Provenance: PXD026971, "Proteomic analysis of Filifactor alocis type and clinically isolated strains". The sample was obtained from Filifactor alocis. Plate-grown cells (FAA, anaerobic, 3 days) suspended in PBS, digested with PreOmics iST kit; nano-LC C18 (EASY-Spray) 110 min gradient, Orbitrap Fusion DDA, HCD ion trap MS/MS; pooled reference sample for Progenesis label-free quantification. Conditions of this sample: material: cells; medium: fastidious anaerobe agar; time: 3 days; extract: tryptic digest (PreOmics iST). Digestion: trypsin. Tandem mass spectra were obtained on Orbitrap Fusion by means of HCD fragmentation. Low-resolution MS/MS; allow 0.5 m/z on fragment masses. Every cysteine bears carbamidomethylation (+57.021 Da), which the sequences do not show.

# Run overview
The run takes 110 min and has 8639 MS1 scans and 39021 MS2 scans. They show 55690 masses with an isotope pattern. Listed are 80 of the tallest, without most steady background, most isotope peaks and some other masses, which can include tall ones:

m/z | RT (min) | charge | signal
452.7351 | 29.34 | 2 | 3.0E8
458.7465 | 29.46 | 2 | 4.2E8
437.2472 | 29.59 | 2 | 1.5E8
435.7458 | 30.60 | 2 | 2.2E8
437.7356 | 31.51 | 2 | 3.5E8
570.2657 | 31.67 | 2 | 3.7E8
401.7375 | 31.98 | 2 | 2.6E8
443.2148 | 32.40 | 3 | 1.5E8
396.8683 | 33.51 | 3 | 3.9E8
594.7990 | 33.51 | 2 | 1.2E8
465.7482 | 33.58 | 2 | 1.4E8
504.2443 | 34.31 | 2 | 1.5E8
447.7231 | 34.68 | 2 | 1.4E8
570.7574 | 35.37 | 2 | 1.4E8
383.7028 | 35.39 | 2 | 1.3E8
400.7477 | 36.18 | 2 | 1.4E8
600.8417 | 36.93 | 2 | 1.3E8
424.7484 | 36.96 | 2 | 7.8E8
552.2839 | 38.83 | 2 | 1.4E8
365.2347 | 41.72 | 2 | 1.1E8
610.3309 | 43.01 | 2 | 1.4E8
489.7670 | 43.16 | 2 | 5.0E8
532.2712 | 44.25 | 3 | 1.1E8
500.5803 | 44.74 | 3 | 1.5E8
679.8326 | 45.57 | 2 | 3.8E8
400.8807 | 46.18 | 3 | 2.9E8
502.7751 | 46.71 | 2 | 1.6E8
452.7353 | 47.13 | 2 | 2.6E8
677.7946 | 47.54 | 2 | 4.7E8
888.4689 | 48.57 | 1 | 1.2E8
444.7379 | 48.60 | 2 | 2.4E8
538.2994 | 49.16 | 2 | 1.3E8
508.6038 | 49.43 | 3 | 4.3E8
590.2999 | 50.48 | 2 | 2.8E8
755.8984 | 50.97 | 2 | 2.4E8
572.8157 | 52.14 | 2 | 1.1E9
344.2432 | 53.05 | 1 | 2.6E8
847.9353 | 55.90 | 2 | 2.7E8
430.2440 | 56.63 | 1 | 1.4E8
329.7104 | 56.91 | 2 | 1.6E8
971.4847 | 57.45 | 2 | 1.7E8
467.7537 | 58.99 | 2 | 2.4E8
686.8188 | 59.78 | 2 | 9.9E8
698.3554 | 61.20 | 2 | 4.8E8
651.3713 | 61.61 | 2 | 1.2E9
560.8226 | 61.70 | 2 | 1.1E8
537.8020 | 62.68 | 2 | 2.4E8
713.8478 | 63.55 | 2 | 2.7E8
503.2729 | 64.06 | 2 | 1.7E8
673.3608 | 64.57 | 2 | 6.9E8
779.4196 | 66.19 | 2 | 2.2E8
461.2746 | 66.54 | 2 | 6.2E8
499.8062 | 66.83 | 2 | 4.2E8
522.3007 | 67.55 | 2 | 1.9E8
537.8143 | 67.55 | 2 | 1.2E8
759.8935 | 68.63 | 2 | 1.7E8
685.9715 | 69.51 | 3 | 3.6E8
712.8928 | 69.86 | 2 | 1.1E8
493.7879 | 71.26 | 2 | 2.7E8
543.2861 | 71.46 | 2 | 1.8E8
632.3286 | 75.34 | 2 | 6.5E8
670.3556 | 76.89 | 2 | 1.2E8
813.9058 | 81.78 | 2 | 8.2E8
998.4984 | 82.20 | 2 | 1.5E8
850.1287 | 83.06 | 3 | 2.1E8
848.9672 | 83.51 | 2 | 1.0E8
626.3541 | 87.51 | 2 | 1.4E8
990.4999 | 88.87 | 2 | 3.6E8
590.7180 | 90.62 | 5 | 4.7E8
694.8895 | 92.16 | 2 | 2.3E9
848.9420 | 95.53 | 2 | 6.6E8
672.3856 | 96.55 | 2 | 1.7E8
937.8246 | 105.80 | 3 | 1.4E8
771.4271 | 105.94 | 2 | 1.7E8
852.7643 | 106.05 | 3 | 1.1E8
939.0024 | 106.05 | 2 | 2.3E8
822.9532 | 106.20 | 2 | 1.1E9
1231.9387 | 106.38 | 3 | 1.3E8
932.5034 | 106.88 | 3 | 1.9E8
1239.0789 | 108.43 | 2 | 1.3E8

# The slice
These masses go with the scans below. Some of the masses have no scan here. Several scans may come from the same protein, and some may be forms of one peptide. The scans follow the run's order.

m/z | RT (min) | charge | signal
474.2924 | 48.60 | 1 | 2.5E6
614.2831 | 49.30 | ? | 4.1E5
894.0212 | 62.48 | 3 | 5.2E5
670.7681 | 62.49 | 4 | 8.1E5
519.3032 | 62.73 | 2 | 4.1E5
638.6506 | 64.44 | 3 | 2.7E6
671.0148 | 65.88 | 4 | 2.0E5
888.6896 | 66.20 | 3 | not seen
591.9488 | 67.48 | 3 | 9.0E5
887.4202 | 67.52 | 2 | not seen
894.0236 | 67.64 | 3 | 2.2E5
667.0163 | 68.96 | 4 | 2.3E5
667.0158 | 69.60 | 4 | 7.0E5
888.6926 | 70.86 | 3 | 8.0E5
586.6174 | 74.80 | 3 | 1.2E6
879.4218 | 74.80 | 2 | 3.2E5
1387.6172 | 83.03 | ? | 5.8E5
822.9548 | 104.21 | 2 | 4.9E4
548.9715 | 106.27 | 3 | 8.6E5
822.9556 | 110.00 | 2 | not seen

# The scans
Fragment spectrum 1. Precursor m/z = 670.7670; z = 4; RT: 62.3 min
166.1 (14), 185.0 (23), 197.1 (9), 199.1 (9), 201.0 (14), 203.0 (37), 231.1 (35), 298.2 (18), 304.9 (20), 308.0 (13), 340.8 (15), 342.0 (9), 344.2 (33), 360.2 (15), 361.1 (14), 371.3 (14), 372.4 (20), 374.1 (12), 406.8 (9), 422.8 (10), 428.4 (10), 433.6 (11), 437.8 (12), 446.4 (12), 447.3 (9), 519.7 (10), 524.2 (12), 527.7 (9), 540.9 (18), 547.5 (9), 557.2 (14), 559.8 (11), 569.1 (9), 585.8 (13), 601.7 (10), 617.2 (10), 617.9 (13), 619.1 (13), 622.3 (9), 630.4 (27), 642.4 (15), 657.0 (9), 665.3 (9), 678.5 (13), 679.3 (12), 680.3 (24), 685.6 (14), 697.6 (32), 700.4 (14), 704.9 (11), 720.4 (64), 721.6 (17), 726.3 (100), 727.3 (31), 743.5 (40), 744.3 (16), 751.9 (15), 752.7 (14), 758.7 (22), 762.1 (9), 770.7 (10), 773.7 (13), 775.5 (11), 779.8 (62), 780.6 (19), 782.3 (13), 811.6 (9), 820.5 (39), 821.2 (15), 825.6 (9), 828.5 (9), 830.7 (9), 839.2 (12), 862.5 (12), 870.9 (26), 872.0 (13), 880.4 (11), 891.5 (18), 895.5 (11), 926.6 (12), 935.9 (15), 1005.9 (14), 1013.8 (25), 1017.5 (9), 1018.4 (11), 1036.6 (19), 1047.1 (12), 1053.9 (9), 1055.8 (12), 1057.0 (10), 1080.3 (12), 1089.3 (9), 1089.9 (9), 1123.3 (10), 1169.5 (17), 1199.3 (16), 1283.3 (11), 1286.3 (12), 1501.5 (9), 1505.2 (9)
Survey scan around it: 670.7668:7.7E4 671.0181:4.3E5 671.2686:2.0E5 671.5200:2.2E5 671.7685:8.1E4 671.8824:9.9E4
Peptide call: DDICSGYETHGEFDYFNGNHM[Oxidation]R
Certainty: 99%
Could also be: none
Peak annotations: a2 = 203.0 | b2 = 231.1 | b3 = 344.2 | y7++ = 446.4 | y5 = 630.4 | y17+++ = 697.6 | y6-H2O or y18+++ = 726.3 | y12++ = 751.9 | y19+++ = 779.8 | y13++ = 820.5 | y14++ = 870.9 | y7 = 891.5 | b15++ = 895.5 | y8-H2O or y17-H2O++ = 1036.6 | y18++ = 1089.3 | y9 = 1169.5 | y21++ = 1283.3

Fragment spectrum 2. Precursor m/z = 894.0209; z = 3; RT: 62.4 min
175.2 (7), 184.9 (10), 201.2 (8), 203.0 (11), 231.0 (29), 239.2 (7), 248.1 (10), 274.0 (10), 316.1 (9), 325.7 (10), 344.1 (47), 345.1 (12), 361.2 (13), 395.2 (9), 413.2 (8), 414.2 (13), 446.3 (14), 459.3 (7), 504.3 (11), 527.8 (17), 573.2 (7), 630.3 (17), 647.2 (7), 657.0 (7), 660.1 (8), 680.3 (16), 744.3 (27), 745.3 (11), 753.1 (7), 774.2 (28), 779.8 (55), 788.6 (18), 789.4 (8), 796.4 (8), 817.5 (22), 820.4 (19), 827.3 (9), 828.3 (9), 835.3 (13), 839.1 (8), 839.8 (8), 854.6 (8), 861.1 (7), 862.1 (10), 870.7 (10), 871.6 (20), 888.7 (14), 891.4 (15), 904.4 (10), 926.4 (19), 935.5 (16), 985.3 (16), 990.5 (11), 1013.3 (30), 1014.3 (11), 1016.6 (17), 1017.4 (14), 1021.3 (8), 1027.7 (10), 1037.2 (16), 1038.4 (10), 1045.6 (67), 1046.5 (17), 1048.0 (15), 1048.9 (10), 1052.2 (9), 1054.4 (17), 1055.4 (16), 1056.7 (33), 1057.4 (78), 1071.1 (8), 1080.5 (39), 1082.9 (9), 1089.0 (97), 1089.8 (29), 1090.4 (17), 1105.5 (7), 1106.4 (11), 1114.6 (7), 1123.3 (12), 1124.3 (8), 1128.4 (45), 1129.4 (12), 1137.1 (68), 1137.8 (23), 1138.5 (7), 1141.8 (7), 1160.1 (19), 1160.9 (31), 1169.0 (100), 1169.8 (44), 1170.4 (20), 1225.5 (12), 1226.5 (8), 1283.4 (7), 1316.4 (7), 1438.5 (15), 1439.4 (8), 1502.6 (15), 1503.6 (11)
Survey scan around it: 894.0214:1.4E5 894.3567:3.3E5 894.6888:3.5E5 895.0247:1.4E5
Same neutral mass as scan 1, at another charge and at about the same time. Recurring here: that scan's b3, y5, y7, y7++, y13++, y14++, y18++ and y19+++.
Peptide call: DDICSGYETHGEFDYFNGNHM[Oxidation]R
Certainty: 99%
Could also be: none
Peak annotations: y1 = 175.2 | a2 = 203.0 | b2 = 231.0 | b3 = 344.1 | y7++ = 446.3 | y3 = 459.3 | y8++ = 527.8 | y5 = 630.3 | y6 = 744.3 | y6 isotope = 745.3 | y19+++ = 779.8 | y13++ = 820.4 | y14++ = 870.7 | y7 = 891.4 | y15++ = 935.5 | a9 = 1013.3 | y17++ = 1045.6 | y8 = 1054.4 | y18++ = 1089.0 | y19++ = 1169.0 | y20++ = 1225.5 | y10 = 1316.4 | y12 = 1502.6 | y12 isotope = 1503.6

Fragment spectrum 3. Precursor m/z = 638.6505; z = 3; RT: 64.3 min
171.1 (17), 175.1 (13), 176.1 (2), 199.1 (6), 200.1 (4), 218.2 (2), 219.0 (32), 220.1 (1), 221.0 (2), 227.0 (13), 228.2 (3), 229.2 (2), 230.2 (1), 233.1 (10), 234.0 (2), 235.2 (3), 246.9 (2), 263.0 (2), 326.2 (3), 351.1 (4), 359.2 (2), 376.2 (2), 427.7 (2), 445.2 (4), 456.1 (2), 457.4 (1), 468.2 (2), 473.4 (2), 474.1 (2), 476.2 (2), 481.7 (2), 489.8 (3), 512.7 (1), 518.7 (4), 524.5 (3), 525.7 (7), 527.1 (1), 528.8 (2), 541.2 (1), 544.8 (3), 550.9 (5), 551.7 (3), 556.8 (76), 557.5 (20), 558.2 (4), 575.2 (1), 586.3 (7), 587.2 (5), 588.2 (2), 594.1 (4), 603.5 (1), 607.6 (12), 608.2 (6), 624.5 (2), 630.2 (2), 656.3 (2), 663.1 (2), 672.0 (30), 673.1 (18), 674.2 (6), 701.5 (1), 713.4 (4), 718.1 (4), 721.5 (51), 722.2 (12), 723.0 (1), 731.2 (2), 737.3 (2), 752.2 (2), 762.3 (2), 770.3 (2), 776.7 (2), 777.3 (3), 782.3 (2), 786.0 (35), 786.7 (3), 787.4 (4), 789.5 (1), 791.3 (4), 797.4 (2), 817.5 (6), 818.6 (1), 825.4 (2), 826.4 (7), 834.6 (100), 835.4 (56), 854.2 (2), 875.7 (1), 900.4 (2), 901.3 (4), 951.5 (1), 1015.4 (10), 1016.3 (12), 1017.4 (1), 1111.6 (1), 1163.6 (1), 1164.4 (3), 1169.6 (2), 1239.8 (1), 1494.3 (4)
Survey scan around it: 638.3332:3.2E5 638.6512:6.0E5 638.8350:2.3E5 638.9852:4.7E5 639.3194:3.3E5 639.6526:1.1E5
Peptide call: DMPEVEYVHLCPIRR
Certainty: 99%
Could also be: none
Peak annotations: y1 = 175.1 | a2 = 219.0 | b2 = 246.9 | b3-H2O = 326.2 | a4 = 445.2 | y13+++ = 556.8 | y9++ or b10++ = 607.6 | y10++ = 672.0 | y11++ = 721.5 | y12++ = 786.0 | y13++ = 834.6

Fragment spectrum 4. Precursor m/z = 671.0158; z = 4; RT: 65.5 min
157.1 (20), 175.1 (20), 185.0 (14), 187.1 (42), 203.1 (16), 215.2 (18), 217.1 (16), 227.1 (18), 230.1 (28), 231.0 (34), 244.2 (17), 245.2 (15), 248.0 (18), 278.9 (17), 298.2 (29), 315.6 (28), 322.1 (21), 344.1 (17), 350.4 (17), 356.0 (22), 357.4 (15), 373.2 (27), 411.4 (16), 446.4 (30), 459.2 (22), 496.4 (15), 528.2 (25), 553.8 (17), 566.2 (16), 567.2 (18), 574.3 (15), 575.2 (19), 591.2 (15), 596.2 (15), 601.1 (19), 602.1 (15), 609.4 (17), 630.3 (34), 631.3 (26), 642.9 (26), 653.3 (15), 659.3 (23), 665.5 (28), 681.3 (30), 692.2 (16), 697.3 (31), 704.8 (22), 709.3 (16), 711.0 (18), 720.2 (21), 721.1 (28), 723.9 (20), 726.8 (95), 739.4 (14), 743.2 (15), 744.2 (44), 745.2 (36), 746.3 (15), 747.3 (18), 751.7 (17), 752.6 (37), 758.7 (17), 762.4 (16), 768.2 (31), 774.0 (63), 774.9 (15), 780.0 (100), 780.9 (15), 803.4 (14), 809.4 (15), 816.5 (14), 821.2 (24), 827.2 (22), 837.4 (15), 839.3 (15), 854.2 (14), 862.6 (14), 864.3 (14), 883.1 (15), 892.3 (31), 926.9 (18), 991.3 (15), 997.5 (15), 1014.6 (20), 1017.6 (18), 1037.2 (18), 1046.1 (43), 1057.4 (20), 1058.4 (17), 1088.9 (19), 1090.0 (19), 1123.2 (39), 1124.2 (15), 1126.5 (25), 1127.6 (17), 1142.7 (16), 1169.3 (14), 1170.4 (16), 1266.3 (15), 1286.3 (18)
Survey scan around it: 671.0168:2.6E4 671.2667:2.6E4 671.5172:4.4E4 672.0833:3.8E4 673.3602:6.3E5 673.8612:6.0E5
Compared with scan 2, this peptide measures about 0.99 Da heavier. Recurring here: scan 2's b2, b3, y1, y3, y5, y19++ and y19+++.
Peptide call: DDICSGYETHGEFDYFN[Deamidated]GNHM[Oxidation]R
Certainty: 70%
Could also be: DDICSGYETHGEFDYFNGN[Deamidated]HM[Oxidation]R (confidence 30%)
The fragments leave the site open.
Peak annotations for the first candidate: y1 = 175.1 | a2 = 203.1 | b2 = 231.0 | y2 = 322.1 | b3 = 344.1 | y3 = 459.2 | b5 = 591.2 | y5 = 630.3 | y11++ = 723.9 | y18+++ = 726.8 | y12++ = 752.6 | y19+++ = 780.0 | y7 = 892.3 | y16++ or b17-H2O++ = 1017.6 | y17++ = 1046.1 | y19++ = 1169.3 | y9 = 1170.4

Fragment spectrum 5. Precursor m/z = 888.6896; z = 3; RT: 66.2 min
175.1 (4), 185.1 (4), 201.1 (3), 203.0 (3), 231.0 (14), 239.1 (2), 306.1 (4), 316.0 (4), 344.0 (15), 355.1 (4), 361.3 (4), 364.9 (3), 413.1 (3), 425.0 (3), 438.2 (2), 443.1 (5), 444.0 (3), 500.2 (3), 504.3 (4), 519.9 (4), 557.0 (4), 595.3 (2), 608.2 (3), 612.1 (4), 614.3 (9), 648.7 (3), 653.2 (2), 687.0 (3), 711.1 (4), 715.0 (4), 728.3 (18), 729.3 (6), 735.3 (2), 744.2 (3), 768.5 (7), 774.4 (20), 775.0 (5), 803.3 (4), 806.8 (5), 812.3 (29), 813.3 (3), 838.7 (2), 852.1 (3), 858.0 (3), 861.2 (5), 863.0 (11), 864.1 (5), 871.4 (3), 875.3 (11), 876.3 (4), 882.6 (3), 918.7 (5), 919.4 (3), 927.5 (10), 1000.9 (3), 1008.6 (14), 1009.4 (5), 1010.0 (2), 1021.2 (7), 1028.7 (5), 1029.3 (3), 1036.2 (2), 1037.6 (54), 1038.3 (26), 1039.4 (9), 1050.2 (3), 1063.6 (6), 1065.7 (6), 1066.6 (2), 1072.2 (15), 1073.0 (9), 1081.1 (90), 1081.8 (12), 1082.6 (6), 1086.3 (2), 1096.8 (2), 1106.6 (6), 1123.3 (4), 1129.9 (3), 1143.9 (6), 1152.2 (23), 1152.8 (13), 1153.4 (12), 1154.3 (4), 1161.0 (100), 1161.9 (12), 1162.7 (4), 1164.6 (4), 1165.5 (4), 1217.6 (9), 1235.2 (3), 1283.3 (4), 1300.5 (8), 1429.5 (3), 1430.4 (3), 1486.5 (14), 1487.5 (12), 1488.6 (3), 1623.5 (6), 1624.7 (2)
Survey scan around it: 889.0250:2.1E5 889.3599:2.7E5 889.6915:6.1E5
Compared with scan 1, this peptide measures about 15.99 Da lighter. Shared peaks include scan 1's b2 and b3. Moved by the same mass, divided by the ion's charge: scan 1's y5 to 614.3, y7 to 875.3, y9 to 1153.4, y14++ to 863.0, y18++ to 1081.1.
Peptide call: DDICSGYETHGEFDYFNGNHMR
Certainty: 99%
Could also be: none
Peak annotations: y1 = 175.1 | a2 = 203.0 | b2 = 231.0 | y2 = 306.1 | b3 = 344.0 | y5 = 614.3 | y6 = 728.3 | y6 isotope = 729.3 | y19+++ = 774.4 | y13++ or y20+++ = 812.3 | y14++ = 863.0 | y7 = 875.3 | y7 isotope = 876.3 | y15++ = 927.5 | y16++ = 1008.6 | y17++ = 1037.6 | y18-H2O++ = 1072.2 | y18++ = 1081.1 | y19-H2O++ or y19-NH3++ = 1152.2 | y9 = 1153.4 | y9 isotope = 1154.3 | y19++ = 1161.0 | y20++ = 1217.6 | y10 = 1300.5 | y11 = 1429.5 | y11 isotope = 1430.4 | y12 = 1486.5 | y12 isotope = 1487.5

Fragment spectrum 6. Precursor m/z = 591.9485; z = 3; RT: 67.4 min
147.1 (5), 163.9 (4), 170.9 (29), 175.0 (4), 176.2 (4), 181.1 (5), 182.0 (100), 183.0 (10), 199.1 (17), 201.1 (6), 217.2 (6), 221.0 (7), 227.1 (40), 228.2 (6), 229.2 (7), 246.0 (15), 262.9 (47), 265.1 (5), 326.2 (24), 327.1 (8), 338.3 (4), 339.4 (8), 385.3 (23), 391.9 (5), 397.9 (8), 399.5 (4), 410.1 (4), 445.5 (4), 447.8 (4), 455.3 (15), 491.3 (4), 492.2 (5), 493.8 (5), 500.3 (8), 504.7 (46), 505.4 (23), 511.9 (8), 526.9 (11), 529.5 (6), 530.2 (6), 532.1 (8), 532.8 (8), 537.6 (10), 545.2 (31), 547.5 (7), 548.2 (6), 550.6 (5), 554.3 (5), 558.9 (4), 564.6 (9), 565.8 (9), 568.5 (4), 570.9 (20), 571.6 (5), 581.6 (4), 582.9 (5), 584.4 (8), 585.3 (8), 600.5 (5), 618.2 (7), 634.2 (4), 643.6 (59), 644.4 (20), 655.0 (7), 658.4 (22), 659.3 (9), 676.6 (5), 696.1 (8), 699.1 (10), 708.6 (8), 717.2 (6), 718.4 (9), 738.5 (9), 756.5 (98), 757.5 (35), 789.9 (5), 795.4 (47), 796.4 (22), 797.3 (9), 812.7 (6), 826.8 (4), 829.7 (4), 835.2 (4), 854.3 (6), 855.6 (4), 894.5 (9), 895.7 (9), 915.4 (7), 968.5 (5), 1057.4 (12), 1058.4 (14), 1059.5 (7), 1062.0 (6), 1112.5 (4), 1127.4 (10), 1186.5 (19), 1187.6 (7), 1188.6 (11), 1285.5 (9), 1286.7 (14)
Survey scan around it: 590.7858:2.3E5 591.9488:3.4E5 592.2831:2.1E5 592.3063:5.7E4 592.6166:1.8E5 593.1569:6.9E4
Peptide call: DM[Oxidation]PEVEYVHLCPIR
Certainty: 99%
Could also be: none
Peak annotations: y1 = 175.0 | b2 = 262.9 | y3 = 385.3 | y7++ = 447.8 | y12+++ = 504.7 | y4 = 545.2 | y10++ = 643.6 | y5 = 658.4 | y5 isotope = 659.3 | b6-H2O = 699.1 | b6 = 717.2 | y12++ = 756.5 | y6 = 795.4 | y6 isotope = 796.4 | y13++ = 829.7 | y7 = 894.5 | y8 = 1057.4 | y9 = 1186.5 | y9 isotope = 1187.6 | y10 = 1285.5

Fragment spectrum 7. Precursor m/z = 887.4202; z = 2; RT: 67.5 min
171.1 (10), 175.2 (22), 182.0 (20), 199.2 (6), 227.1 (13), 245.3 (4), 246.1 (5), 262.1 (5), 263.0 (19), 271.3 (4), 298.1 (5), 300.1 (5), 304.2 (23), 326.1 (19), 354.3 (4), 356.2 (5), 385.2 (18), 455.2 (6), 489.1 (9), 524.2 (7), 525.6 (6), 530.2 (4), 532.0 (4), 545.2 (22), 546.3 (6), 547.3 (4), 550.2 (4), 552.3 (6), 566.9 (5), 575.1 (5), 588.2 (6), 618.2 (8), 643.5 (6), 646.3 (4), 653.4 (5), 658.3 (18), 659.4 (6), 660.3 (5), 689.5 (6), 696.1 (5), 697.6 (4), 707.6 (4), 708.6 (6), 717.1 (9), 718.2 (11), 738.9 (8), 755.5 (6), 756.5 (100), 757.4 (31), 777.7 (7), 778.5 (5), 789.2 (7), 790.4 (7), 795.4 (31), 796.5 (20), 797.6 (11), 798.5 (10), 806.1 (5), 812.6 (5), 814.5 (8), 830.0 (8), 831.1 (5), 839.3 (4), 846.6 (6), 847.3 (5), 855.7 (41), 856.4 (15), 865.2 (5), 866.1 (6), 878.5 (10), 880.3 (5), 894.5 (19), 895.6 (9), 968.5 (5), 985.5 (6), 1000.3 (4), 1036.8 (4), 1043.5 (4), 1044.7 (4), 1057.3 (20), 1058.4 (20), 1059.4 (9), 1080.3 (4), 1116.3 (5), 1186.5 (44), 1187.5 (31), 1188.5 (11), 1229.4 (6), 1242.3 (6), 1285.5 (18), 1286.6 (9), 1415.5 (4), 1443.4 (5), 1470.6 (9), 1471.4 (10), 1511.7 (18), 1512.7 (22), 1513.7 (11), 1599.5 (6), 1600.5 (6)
Same neutral mass as scan 6, in a different charge state and at about the same time. Recurring here: scan 6's y4, y5, y6, y7, y9, y10, y12++ and y13++.
Peptide call: DM[Oxidation]PEVEYVHLCPIR
Certainty: 99%
Could also be: none
Peak annotations: y1 = 175.2 | b2 = 263.0 | y3 = 385.2 | b4 = 489.1 | y4 = 545.2 | y4 isotope = 546.3 | b5 = 588.2 | y5 = 658.3 | y5 isotope = 659.4 | b6 = 717.1 | y12++ = 756.5 | y6 = 795.4 | y6 isotope = 796.5 | y13++ = 830.0 | p-H2O++ = 878.5 | b7 = 880.3 | y7 = 894.5 | y7 isotope = 895.6 | b9 = 1116.3 | y9 = 1186.5 | y9 isotope = 1187.5 | b10 = 1229.4 | y10 = 1285.5 | y10 isotope = 1286.6 | y12 = 1511.7 | b13 = 1599.5 | b13 isotope = 1600.5

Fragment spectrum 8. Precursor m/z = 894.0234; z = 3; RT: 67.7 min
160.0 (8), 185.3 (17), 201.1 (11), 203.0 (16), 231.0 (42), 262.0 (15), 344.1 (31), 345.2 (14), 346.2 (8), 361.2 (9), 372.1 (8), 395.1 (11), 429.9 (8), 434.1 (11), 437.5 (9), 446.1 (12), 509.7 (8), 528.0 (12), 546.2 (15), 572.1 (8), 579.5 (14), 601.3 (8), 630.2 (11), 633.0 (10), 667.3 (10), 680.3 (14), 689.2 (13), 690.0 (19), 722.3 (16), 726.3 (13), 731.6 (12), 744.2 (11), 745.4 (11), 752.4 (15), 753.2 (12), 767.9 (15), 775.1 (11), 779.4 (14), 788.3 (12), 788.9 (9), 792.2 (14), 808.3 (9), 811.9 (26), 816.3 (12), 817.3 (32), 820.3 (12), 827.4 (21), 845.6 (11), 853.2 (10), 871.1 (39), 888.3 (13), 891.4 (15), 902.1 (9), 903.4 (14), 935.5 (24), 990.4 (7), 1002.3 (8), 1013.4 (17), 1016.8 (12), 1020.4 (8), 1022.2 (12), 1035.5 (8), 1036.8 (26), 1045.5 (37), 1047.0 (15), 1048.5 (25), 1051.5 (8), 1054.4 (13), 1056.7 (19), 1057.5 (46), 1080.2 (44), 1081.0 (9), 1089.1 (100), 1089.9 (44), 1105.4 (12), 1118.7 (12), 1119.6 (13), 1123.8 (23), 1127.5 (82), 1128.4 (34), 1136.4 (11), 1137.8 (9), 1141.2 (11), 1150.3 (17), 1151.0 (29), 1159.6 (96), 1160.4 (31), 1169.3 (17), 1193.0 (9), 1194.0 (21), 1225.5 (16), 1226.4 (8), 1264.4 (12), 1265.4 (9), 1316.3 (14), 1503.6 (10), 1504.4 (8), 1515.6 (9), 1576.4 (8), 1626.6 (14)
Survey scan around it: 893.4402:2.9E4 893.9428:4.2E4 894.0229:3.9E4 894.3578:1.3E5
The same precursor as scan 2, but 5 min later. Recurring here: scan 2's y7, y8++, y13++, y14++, y15++, y17++, y18++ and y20++.
Peptide call: DDICSGYETHGEFDYFNGNHM[Oxidation]R
Certainty: 99%
Could also be: none
Peak annotations: a2 = 203.0 | b2 = 231.0 | b3 = 344.1 | y8++ = 528.0 | y5 or b6-H2O = 630.2 | y6-H2O or y18+++ = 726.3 | y6 = 744.2 | y20+++ = 817.3 | y13++ = 820.3 | y14++ = 871.1 | p-H2O+++ = 888.3 | y7 = 891.4 | y15++ = 935.5 | a9 = 1013.4 | y16++ or b17-H2O++ = 1016.8 | y17++ = 1045.5 | y8 or b18++ = 1054.4 | y18++ = 1089.1 | y19++ or y9 = 1169.3 | y20++ = 1225.5 | b14 = 1626.6

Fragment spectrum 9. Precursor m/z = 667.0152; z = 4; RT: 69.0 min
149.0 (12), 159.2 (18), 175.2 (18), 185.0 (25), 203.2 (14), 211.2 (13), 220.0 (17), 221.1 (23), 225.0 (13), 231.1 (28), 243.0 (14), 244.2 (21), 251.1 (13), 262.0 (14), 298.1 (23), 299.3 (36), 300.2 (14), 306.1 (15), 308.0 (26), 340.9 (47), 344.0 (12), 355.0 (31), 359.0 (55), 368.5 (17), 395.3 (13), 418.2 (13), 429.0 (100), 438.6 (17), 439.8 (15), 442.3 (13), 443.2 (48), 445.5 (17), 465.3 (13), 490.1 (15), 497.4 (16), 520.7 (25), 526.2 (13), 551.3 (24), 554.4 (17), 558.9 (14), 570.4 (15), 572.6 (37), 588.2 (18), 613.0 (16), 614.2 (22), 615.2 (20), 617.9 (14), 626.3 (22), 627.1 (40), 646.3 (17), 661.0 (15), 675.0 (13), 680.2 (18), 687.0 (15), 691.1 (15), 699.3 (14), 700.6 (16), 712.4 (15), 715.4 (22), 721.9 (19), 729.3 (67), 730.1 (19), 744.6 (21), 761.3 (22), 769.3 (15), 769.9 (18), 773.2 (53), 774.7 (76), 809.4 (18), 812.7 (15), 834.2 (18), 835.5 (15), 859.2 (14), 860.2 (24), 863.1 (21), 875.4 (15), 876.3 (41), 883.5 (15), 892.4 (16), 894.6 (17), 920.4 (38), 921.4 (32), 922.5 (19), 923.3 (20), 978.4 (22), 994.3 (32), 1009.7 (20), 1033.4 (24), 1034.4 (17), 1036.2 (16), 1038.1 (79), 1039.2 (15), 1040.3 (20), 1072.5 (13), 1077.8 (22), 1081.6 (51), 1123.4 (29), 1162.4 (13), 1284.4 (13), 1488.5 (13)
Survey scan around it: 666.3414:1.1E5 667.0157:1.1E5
Compared with scan 5, this peptide measures about 0.98 Da heavier. Recurring here: that scan's b2, b3, y1, y2, y5, y18++ and y19+++.
Peptide call: DDICSGYETHGEFDYFN[Deamidated]GNHMR
Certainty: 55%
Could also be: DDICSGYETHGEFDYFNGN[Deamidated]HMR (confidence 40%)
The fragments leave the site open.
Peak annotations for the first candidate: y1 = 175.2 | b2 = 231.1 | y2 = 306.1 | b3 = 344.0 | y3 = 443.2 | y5 = 614.2 | y6 = 729.3 | y6 isotope = 730.1 | y12++ = 744.6 | y19+++ = 774.7 | y13++ or y20+++ = 812.7 | y7 = 876.3 | y16++ = 1009.7 | y17++ = 1038.1 | y18++ = 1081.6

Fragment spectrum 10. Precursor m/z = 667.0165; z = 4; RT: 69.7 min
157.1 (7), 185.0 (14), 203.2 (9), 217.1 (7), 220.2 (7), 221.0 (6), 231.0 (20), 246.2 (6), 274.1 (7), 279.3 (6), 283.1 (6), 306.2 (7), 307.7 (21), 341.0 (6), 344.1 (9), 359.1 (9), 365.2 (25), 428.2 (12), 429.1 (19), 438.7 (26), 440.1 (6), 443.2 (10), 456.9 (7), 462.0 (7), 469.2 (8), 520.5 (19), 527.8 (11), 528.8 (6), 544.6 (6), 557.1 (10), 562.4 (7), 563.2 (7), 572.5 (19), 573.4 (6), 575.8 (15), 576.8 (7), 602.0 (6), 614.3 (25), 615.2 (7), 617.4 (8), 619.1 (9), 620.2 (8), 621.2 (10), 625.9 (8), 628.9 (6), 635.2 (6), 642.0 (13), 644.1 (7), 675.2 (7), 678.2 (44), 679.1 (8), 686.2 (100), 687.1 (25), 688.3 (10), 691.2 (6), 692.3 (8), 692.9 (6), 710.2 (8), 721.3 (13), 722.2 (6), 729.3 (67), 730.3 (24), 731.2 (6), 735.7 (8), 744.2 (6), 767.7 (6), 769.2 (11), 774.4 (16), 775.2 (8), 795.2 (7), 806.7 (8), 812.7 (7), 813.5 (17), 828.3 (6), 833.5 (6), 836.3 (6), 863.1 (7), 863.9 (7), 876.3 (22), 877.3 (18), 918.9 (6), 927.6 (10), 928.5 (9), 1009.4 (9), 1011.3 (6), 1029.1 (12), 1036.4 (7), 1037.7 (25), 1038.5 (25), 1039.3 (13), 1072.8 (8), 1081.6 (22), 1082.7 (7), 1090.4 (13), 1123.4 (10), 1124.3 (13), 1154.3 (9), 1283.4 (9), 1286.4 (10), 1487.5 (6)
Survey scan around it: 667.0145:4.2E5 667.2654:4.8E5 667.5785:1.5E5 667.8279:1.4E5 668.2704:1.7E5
Against scan 5, the neutral mass is about 0.99 Da heavier. Shared peaks include scan 5's b2, b3, y2 and y5.
Peptide call: DDICSGYETHGEFDYFN[Deamidated]GNHMR
Certainty: 98%
Could also be: none
Peak annotations: b2 = 231.0 | y2 = 306.2 | y5++ = 307.7 | b3 = 344.1 | y6++ = 365.2 | y7++ = 438.7 | y3 = 443.2 | y4 = 557.1 | a5 = 563.2 | y5 = 614.3 | y5 isotope = 615.2 | y15+++ = 619.1 | y17-H2O+++ = 686.2 | y18+++ = 721.3 | y6 = 729.3 | y6 isotope = 730.3 | y12++ = 744.2 | y7 = 876.3 | y16++ = 1009.4 | y8 = 1039.3 | y18++ = 1081.6 | y9 = 1154.3 | y10-H2O = 1283.4 | y12 = 1487.5

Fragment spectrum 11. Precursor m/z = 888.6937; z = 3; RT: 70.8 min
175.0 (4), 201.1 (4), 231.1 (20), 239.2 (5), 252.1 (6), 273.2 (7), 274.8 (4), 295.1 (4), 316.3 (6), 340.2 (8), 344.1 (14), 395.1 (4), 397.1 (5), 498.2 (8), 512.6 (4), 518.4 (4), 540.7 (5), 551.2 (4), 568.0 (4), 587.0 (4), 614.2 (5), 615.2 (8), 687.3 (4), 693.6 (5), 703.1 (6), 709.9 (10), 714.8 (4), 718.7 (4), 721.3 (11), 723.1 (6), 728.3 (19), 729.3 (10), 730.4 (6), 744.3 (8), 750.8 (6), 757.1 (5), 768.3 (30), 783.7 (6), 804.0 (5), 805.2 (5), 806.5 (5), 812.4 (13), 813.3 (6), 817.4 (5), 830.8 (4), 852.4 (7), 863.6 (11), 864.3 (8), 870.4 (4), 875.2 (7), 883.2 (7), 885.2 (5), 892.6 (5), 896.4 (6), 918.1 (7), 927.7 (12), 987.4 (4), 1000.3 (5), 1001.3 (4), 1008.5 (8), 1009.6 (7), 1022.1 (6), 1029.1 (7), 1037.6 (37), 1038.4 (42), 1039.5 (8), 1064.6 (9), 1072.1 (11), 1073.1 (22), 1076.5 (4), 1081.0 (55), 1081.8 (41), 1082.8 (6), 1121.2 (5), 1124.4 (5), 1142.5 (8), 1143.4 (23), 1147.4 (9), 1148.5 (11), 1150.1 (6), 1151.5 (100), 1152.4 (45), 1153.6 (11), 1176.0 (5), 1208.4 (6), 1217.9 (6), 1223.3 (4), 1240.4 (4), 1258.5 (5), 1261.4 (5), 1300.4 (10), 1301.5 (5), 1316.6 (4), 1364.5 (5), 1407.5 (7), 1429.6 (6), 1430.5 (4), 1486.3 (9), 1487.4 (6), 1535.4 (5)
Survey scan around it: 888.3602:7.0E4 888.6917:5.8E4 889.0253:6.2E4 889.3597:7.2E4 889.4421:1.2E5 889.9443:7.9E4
The same precursor as scan 5, but 5 min later. Recurring here: that scan's y5, y6, y7, y10, y11, y15++, y17++ and y18++.
Peptide call: DDICSGYETHGEFDYFNGNHMR
Certainty: 99%
Could also be: none
Peak annotations: y1 = 175.0 | b2 = 231.1 | b3 = 344.1 | y5 = 614.2 | y18+++ = 721.3 | y6 = 728.3 | y6 isotope = 729.3 | y13++ = 812.4 | y7 = 875.2 | y15++ = 927.7 | y17++ = 1037.6 | y8 = 1038.4 | y8 isotope = 1039.5 | y18-H2O++ = 1072.1 | y18++ = 1081.0 | y10 = 1300.4 | y10 isotope = 1301.5 | b12 = 1364.5 | y11 = 1429.6 | y11 isotope = 1430.5

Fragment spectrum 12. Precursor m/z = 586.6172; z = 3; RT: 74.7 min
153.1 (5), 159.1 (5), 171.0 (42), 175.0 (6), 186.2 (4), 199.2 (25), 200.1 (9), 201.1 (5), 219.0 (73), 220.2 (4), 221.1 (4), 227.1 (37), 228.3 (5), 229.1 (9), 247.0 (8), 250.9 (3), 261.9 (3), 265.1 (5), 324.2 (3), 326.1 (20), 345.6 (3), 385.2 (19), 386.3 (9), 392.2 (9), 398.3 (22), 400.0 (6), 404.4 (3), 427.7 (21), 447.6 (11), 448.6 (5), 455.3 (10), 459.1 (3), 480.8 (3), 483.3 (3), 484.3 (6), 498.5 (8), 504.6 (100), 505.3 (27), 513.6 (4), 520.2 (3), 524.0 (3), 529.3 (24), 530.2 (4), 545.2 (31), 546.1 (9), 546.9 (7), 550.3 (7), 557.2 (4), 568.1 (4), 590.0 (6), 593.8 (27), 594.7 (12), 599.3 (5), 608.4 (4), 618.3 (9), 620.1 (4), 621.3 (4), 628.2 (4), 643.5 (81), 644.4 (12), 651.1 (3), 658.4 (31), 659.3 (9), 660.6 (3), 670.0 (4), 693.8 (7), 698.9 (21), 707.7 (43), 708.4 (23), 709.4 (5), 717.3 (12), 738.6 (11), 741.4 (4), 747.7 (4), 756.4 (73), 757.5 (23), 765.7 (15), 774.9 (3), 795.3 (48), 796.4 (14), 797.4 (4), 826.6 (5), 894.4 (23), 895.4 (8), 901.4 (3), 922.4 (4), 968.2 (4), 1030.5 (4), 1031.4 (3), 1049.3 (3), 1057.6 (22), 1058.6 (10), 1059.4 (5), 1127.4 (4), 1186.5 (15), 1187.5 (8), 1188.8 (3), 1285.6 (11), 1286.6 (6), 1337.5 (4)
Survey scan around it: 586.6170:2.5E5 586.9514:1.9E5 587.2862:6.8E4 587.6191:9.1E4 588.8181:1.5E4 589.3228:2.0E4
Relative to scan 6, this peptide measures about 15.99 Da lighter. The peaks in common include scan 6's y7, y7++, y8, y9, y10, y10++, y12++ and y12+++. Shifted by that mass: that scan's b2 to 247.0.
Peptide call: DMPEVEYVHLCPIR
Certainty: 99%
Could also be: none
Peak annotations: y1 = 175.0 | a2 = 219.0 | b2 = 247.0 | b3-H2O = 326.1 | y3 = 385.2 | y6++ = 398.3 | y7++ = 447.6 | y12+++ = 504.6 | y8++ = 529.3 | y4 = 545.2 | y4 isotope = 546.1 | y9++ = 593.8 | y10++ = 643.5 | y5 = 658.4 | y5 isotope = 659.3 | y11-H2O++ = 698.9 | y11++ = 707.7 | y12++ = 756.4 | y6 = 795.3 | y6 isotope = 796.4 | y7 = 894.4 | y7 isotope = 895.4 | y8 = 1057.6 | y8 isotope = 1058.6 | y9 = 1186.5 | y9 isotope = 1187.5 | y10 = 1285.6 | y10 isotope = 1286.6

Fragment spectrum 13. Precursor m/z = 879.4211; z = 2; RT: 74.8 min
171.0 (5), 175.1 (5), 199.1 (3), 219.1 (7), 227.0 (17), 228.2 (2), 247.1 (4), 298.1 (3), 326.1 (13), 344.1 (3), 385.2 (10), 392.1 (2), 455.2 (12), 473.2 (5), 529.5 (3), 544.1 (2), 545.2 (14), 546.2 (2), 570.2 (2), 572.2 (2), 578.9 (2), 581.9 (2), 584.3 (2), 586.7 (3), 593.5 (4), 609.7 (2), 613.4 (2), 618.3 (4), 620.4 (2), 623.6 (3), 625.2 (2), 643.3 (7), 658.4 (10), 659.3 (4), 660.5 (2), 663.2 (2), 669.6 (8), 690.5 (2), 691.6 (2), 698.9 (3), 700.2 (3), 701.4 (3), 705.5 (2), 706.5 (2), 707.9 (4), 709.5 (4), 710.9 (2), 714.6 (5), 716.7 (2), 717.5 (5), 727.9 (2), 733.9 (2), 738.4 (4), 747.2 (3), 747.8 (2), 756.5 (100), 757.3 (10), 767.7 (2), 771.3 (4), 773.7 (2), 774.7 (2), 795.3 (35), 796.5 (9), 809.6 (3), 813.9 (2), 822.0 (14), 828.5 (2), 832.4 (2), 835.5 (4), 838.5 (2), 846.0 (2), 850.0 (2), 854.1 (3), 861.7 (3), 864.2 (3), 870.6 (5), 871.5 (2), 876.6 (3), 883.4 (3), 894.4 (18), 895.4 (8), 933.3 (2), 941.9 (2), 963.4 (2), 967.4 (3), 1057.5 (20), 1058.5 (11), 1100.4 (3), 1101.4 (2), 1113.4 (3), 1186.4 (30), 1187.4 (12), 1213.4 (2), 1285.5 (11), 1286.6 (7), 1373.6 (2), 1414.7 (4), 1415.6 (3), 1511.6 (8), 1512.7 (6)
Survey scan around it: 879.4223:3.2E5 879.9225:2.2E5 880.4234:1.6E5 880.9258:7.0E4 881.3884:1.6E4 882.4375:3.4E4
The same neutral mass as scan 12, in a different charge state and at about the same time. Shared peaks include scan 12's y5, y6, y7, y8, y9, y10, y10++ and y12++.
Peptide call: DMPEVEYVHLCPIR
Certainty: 99%
Could also be: none
Peak annotations: y1 = 175.1 | b2 = 247.1 | b3-H2O = 326.1 | b3 = 344.1 | y3 = 385.2 | b4-H2O = 455.2 | b4 = 473.2 | a5 = 544.1 | y4 = 545.2 | y4 isotope = 546.2 | b5 = 572.2 | y10++ = 643.3 | y5 = 658.4 | y5 isotope = 659.3 | y12++ = 756.5 | y6 = 795.3 | y6 isotope = 796.5 | y13++ = 822.0 | b7 = 864.2 | y7 = 894.4 | y7 isotope = 895.4 | b8 = 963.4 | y8 = 1057.5 | y8 isotope = 1058.5 | b9 = 1100.4 | b9 isotope = 1101.4 | y9 = 1186.4 | y9 isotope = 1187.4 | b10 = 1213.4 | y10 = 1285.5 | y10 isotope = 1286.6 | b11 = 1373.6 | y11 = 1414.7 | y11 isotope = 1415.6 | y12 = 1511.6 | y12 isotope = 1512.7

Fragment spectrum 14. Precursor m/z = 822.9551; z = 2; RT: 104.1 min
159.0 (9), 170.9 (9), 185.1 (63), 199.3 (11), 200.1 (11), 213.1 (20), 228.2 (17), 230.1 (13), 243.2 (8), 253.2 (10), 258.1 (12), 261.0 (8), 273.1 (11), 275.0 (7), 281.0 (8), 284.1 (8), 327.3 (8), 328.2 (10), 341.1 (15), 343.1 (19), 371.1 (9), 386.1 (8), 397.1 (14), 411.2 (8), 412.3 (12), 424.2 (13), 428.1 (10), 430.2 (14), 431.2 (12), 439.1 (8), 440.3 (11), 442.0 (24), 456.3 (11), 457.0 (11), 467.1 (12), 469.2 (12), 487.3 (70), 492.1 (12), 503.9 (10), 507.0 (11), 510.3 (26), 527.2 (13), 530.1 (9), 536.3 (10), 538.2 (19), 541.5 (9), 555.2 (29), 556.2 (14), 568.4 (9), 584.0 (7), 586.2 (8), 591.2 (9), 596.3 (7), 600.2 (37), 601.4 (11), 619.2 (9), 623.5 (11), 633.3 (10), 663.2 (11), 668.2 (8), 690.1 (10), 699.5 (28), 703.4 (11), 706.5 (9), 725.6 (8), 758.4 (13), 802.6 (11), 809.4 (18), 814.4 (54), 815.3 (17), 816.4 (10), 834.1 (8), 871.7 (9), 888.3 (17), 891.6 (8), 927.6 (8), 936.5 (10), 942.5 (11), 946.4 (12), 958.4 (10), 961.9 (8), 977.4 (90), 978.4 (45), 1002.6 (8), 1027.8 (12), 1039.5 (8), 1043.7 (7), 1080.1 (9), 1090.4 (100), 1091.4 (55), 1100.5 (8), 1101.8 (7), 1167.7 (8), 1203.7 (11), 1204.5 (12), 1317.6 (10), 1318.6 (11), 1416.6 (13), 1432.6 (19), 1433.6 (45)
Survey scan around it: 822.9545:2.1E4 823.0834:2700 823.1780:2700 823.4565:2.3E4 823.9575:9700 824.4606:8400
Peptide call: VLDNLLYDVIGPWK
Certainty: 99%
Could also be: none
Peak annotations: Imm-W = 159.0 | a2 = 185.1 | b2 = 213.1 | b3 = 328.2 | b4-H2O = 424.2 | y3 = 430.2 | b4 = 442.0 | y4-H2O = 469.2 | y4 = 487.3 | a5 = 527.2 | b5-NH3 = 538.2 | b5 = 555.2 | b5 isotope = 556.2 | y5 = 600.2 | y5 isotope = 601.4 | b6 = 668.2 | y6 = 699.5 | y7 = 814.4 | y7 isotope = 815.3 | b8 = 946.4 | y8 = 977.4 | y8 isotope = 978.4 | y9 = 1090.4 | y9 isotope = 1091.4 | y10 = 1203.7 | y11 = 1317.6 | y12 = 1432.6

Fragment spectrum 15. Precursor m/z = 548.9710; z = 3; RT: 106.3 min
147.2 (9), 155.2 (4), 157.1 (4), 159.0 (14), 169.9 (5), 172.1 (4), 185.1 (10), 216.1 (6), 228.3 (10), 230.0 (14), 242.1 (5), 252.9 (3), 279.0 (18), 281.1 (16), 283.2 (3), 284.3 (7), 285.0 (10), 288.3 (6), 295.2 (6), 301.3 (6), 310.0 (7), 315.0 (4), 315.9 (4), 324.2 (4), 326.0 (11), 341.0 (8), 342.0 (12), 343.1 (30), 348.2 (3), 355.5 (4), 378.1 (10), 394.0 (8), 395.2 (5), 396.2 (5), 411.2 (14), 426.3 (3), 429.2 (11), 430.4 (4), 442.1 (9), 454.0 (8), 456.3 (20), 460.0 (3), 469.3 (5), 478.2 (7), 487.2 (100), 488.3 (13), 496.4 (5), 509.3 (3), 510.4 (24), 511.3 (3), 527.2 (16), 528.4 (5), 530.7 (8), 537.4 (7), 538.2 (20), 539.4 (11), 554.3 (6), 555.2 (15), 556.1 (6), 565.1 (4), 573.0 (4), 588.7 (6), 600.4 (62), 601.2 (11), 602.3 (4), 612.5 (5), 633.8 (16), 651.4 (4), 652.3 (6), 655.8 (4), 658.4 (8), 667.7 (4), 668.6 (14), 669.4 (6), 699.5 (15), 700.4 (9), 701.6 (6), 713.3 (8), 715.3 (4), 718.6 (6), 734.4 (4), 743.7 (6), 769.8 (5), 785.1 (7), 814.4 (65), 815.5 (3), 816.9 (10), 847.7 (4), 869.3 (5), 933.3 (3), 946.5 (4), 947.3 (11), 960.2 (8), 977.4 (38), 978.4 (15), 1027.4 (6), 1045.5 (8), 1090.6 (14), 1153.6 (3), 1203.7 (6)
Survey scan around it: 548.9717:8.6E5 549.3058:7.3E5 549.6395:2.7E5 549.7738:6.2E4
The same neutral mass as scan 14, at another charge, but 2 min later. Recurring here: scan 14's b8, y4, y5, y6, y7, y8, y9 and y10.
Peptide call: VLDNLLYDVIGPWK
Certainty: 99%
Could also be: none
Peak annotations: y1 = 147.2 | Imm-W = 159.0 | a2 = 185.1 | b4 = 442.1 | y4-H2O = 469.3 | y4 = 487.2 | y4 isotope = 488.3 | a5 = 527.2 | b5-NH3 = 538.2 | b5 = 555.2 | b5 isotope = 556.1 | y5 = 600.4 | y5 isotope = 601.2 | y6 = 699.5 | y7 = 814.4 | y7 isotope = 815.5 | b8 = 946.5 | y8 = 977.4 | y8 isotope = 978.4 | b9 = 1045.5 | y9 = 1090.6 | y10 = 1203.7

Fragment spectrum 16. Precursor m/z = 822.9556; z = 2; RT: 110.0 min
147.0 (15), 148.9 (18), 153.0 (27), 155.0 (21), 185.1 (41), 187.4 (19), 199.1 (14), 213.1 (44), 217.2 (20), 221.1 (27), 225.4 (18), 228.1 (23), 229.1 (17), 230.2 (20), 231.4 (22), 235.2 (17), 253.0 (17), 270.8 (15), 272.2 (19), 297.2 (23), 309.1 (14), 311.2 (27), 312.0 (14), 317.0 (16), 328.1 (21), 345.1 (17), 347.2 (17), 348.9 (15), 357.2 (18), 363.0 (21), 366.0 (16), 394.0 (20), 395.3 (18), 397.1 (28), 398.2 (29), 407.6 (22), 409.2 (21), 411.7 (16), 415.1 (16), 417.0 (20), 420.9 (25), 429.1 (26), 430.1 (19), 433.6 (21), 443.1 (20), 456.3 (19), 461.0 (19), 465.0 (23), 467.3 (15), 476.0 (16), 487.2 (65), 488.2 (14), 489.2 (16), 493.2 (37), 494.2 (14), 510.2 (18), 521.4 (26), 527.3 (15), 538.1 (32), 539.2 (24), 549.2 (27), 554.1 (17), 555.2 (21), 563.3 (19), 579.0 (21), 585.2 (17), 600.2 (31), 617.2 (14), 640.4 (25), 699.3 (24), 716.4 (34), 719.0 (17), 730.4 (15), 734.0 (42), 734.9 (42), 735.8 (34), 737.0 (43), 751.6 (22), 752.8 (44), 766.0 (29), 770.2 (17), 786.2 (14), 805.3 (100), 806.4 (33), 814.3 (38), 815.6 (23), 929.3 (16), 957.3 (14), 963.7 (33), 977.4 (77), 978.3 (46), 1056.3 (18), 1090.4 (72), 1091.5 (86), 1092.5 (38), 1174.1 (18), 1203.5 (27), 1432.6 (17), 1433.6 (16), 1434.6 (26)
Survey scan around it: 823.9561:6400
Same precursor as scan 14, but 6 min later. Recurring here: that scan's y4, y5, y6, y7, y8, y9, y10 and y12.
Peptide call: VLDNLLYDVIGPWK
Certainty: 99%
Could also be: none
Peak annotations: y1 = 147.0 | a2 = 185.1 | b2 = 213.1 | b3 = 328.1 | y3 = 430.1 | y4 = 487.2 | y4 isotope = 488.2 | y8++ = 489.2 | a5 = 527.3 | b5-NH3 = 538.1 | b5 = 555.2 | y5 = 600.2 | a6 = 640.4 | y6 = 699.3 | y7 = 814.3 | y8 = 977.4 | y8 isotope = 978.3 | y9 = 1090.4 | y10 = 1203.5 | y12 = 1432.6 | y12 isotope = 1433.6

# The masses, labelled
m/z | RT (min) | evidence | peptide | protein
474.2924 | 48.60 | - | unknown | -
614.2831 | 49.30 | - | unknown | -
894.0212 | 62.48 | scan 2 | DDICSGYETHGEFDYFNGNHM[Oxidation]R | Uncharacterized protein (D6GRL9)
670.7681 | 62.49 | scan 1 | DDICSGYETHGEFDYFNGNHM[Oxidation]R | Uncharacterized protein (D6GRL9)
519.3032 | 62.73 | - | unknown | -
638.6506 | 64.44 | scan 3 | DMPEVEYVHLCPIRR | Uncharacterized protein (D6GRL9)
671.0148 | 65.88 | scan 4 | DDICSGYETHGEFDYFN[Deamidated]GNHM[Oxidation]R (site uncertain) | Uncharacterized protein (D6GRL9)
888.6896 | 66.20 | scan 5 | DDICSGYETHGEFDYFNGNHMR | Uncharacterized protein (D6GRL9)
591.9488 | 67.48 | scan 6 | DM[Oxidation]PEVEYVHLCPIR | Uncharacterized protein (D6GRL9)
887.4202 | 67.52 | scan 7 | DM[Oxidation]PEVEYVHLCPIR | Uncharacterized protein (D6GRL9)
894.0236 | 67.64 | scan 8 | DDICSGYETHGEFDYFNGNHM[Oxidation]R | Uncharacterized protein (D6GRL9)
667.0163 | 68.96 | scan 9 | DDICSGYETHGEFDYFN[Deamidated]GNHMR (site uncertain) | Uncharacterized protein (D6GRL9)
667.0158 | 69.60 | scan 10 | DDICSGYETHGEFDYFN[Deamidated]GNHMR | Uncharacterized protein (D6GRL9)
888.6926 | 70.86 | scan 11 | DDICSGYETHGEFDYFNGNHMR | Uncharacterized protein (D6GRL9)
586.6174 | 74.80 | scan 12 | DMPEVEYVHLCPIR | Uncharacterized protein (D6GRL9)
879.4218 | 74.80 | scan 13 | DMPEVEYVHLCPIR | Uncharacterized protein (D6GRL9)
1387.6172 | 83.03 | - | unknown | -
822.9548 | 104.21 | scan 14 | VLDNLLYDVIGPWK | Uncharacterized protein (D6GRL9)
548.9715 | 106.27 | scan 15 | VLDNLLYDVIGPWK | Uncharacterized protein (D6GRL9)
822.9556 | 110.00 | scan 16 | VLDNLLYDVIGPWK | Uncharacterized protein (D6GRL9)

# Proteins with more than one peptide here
- Scans 1, 2, 3, 4, 5, 6, 7, 8, 9, 10, 11, 12, 13, 14, 15 and 16: 4 peptides of Uncharacterized protein (HMPREF0389_00225, D6GRL9). These scans cover residues 130-180 of its 405 residues.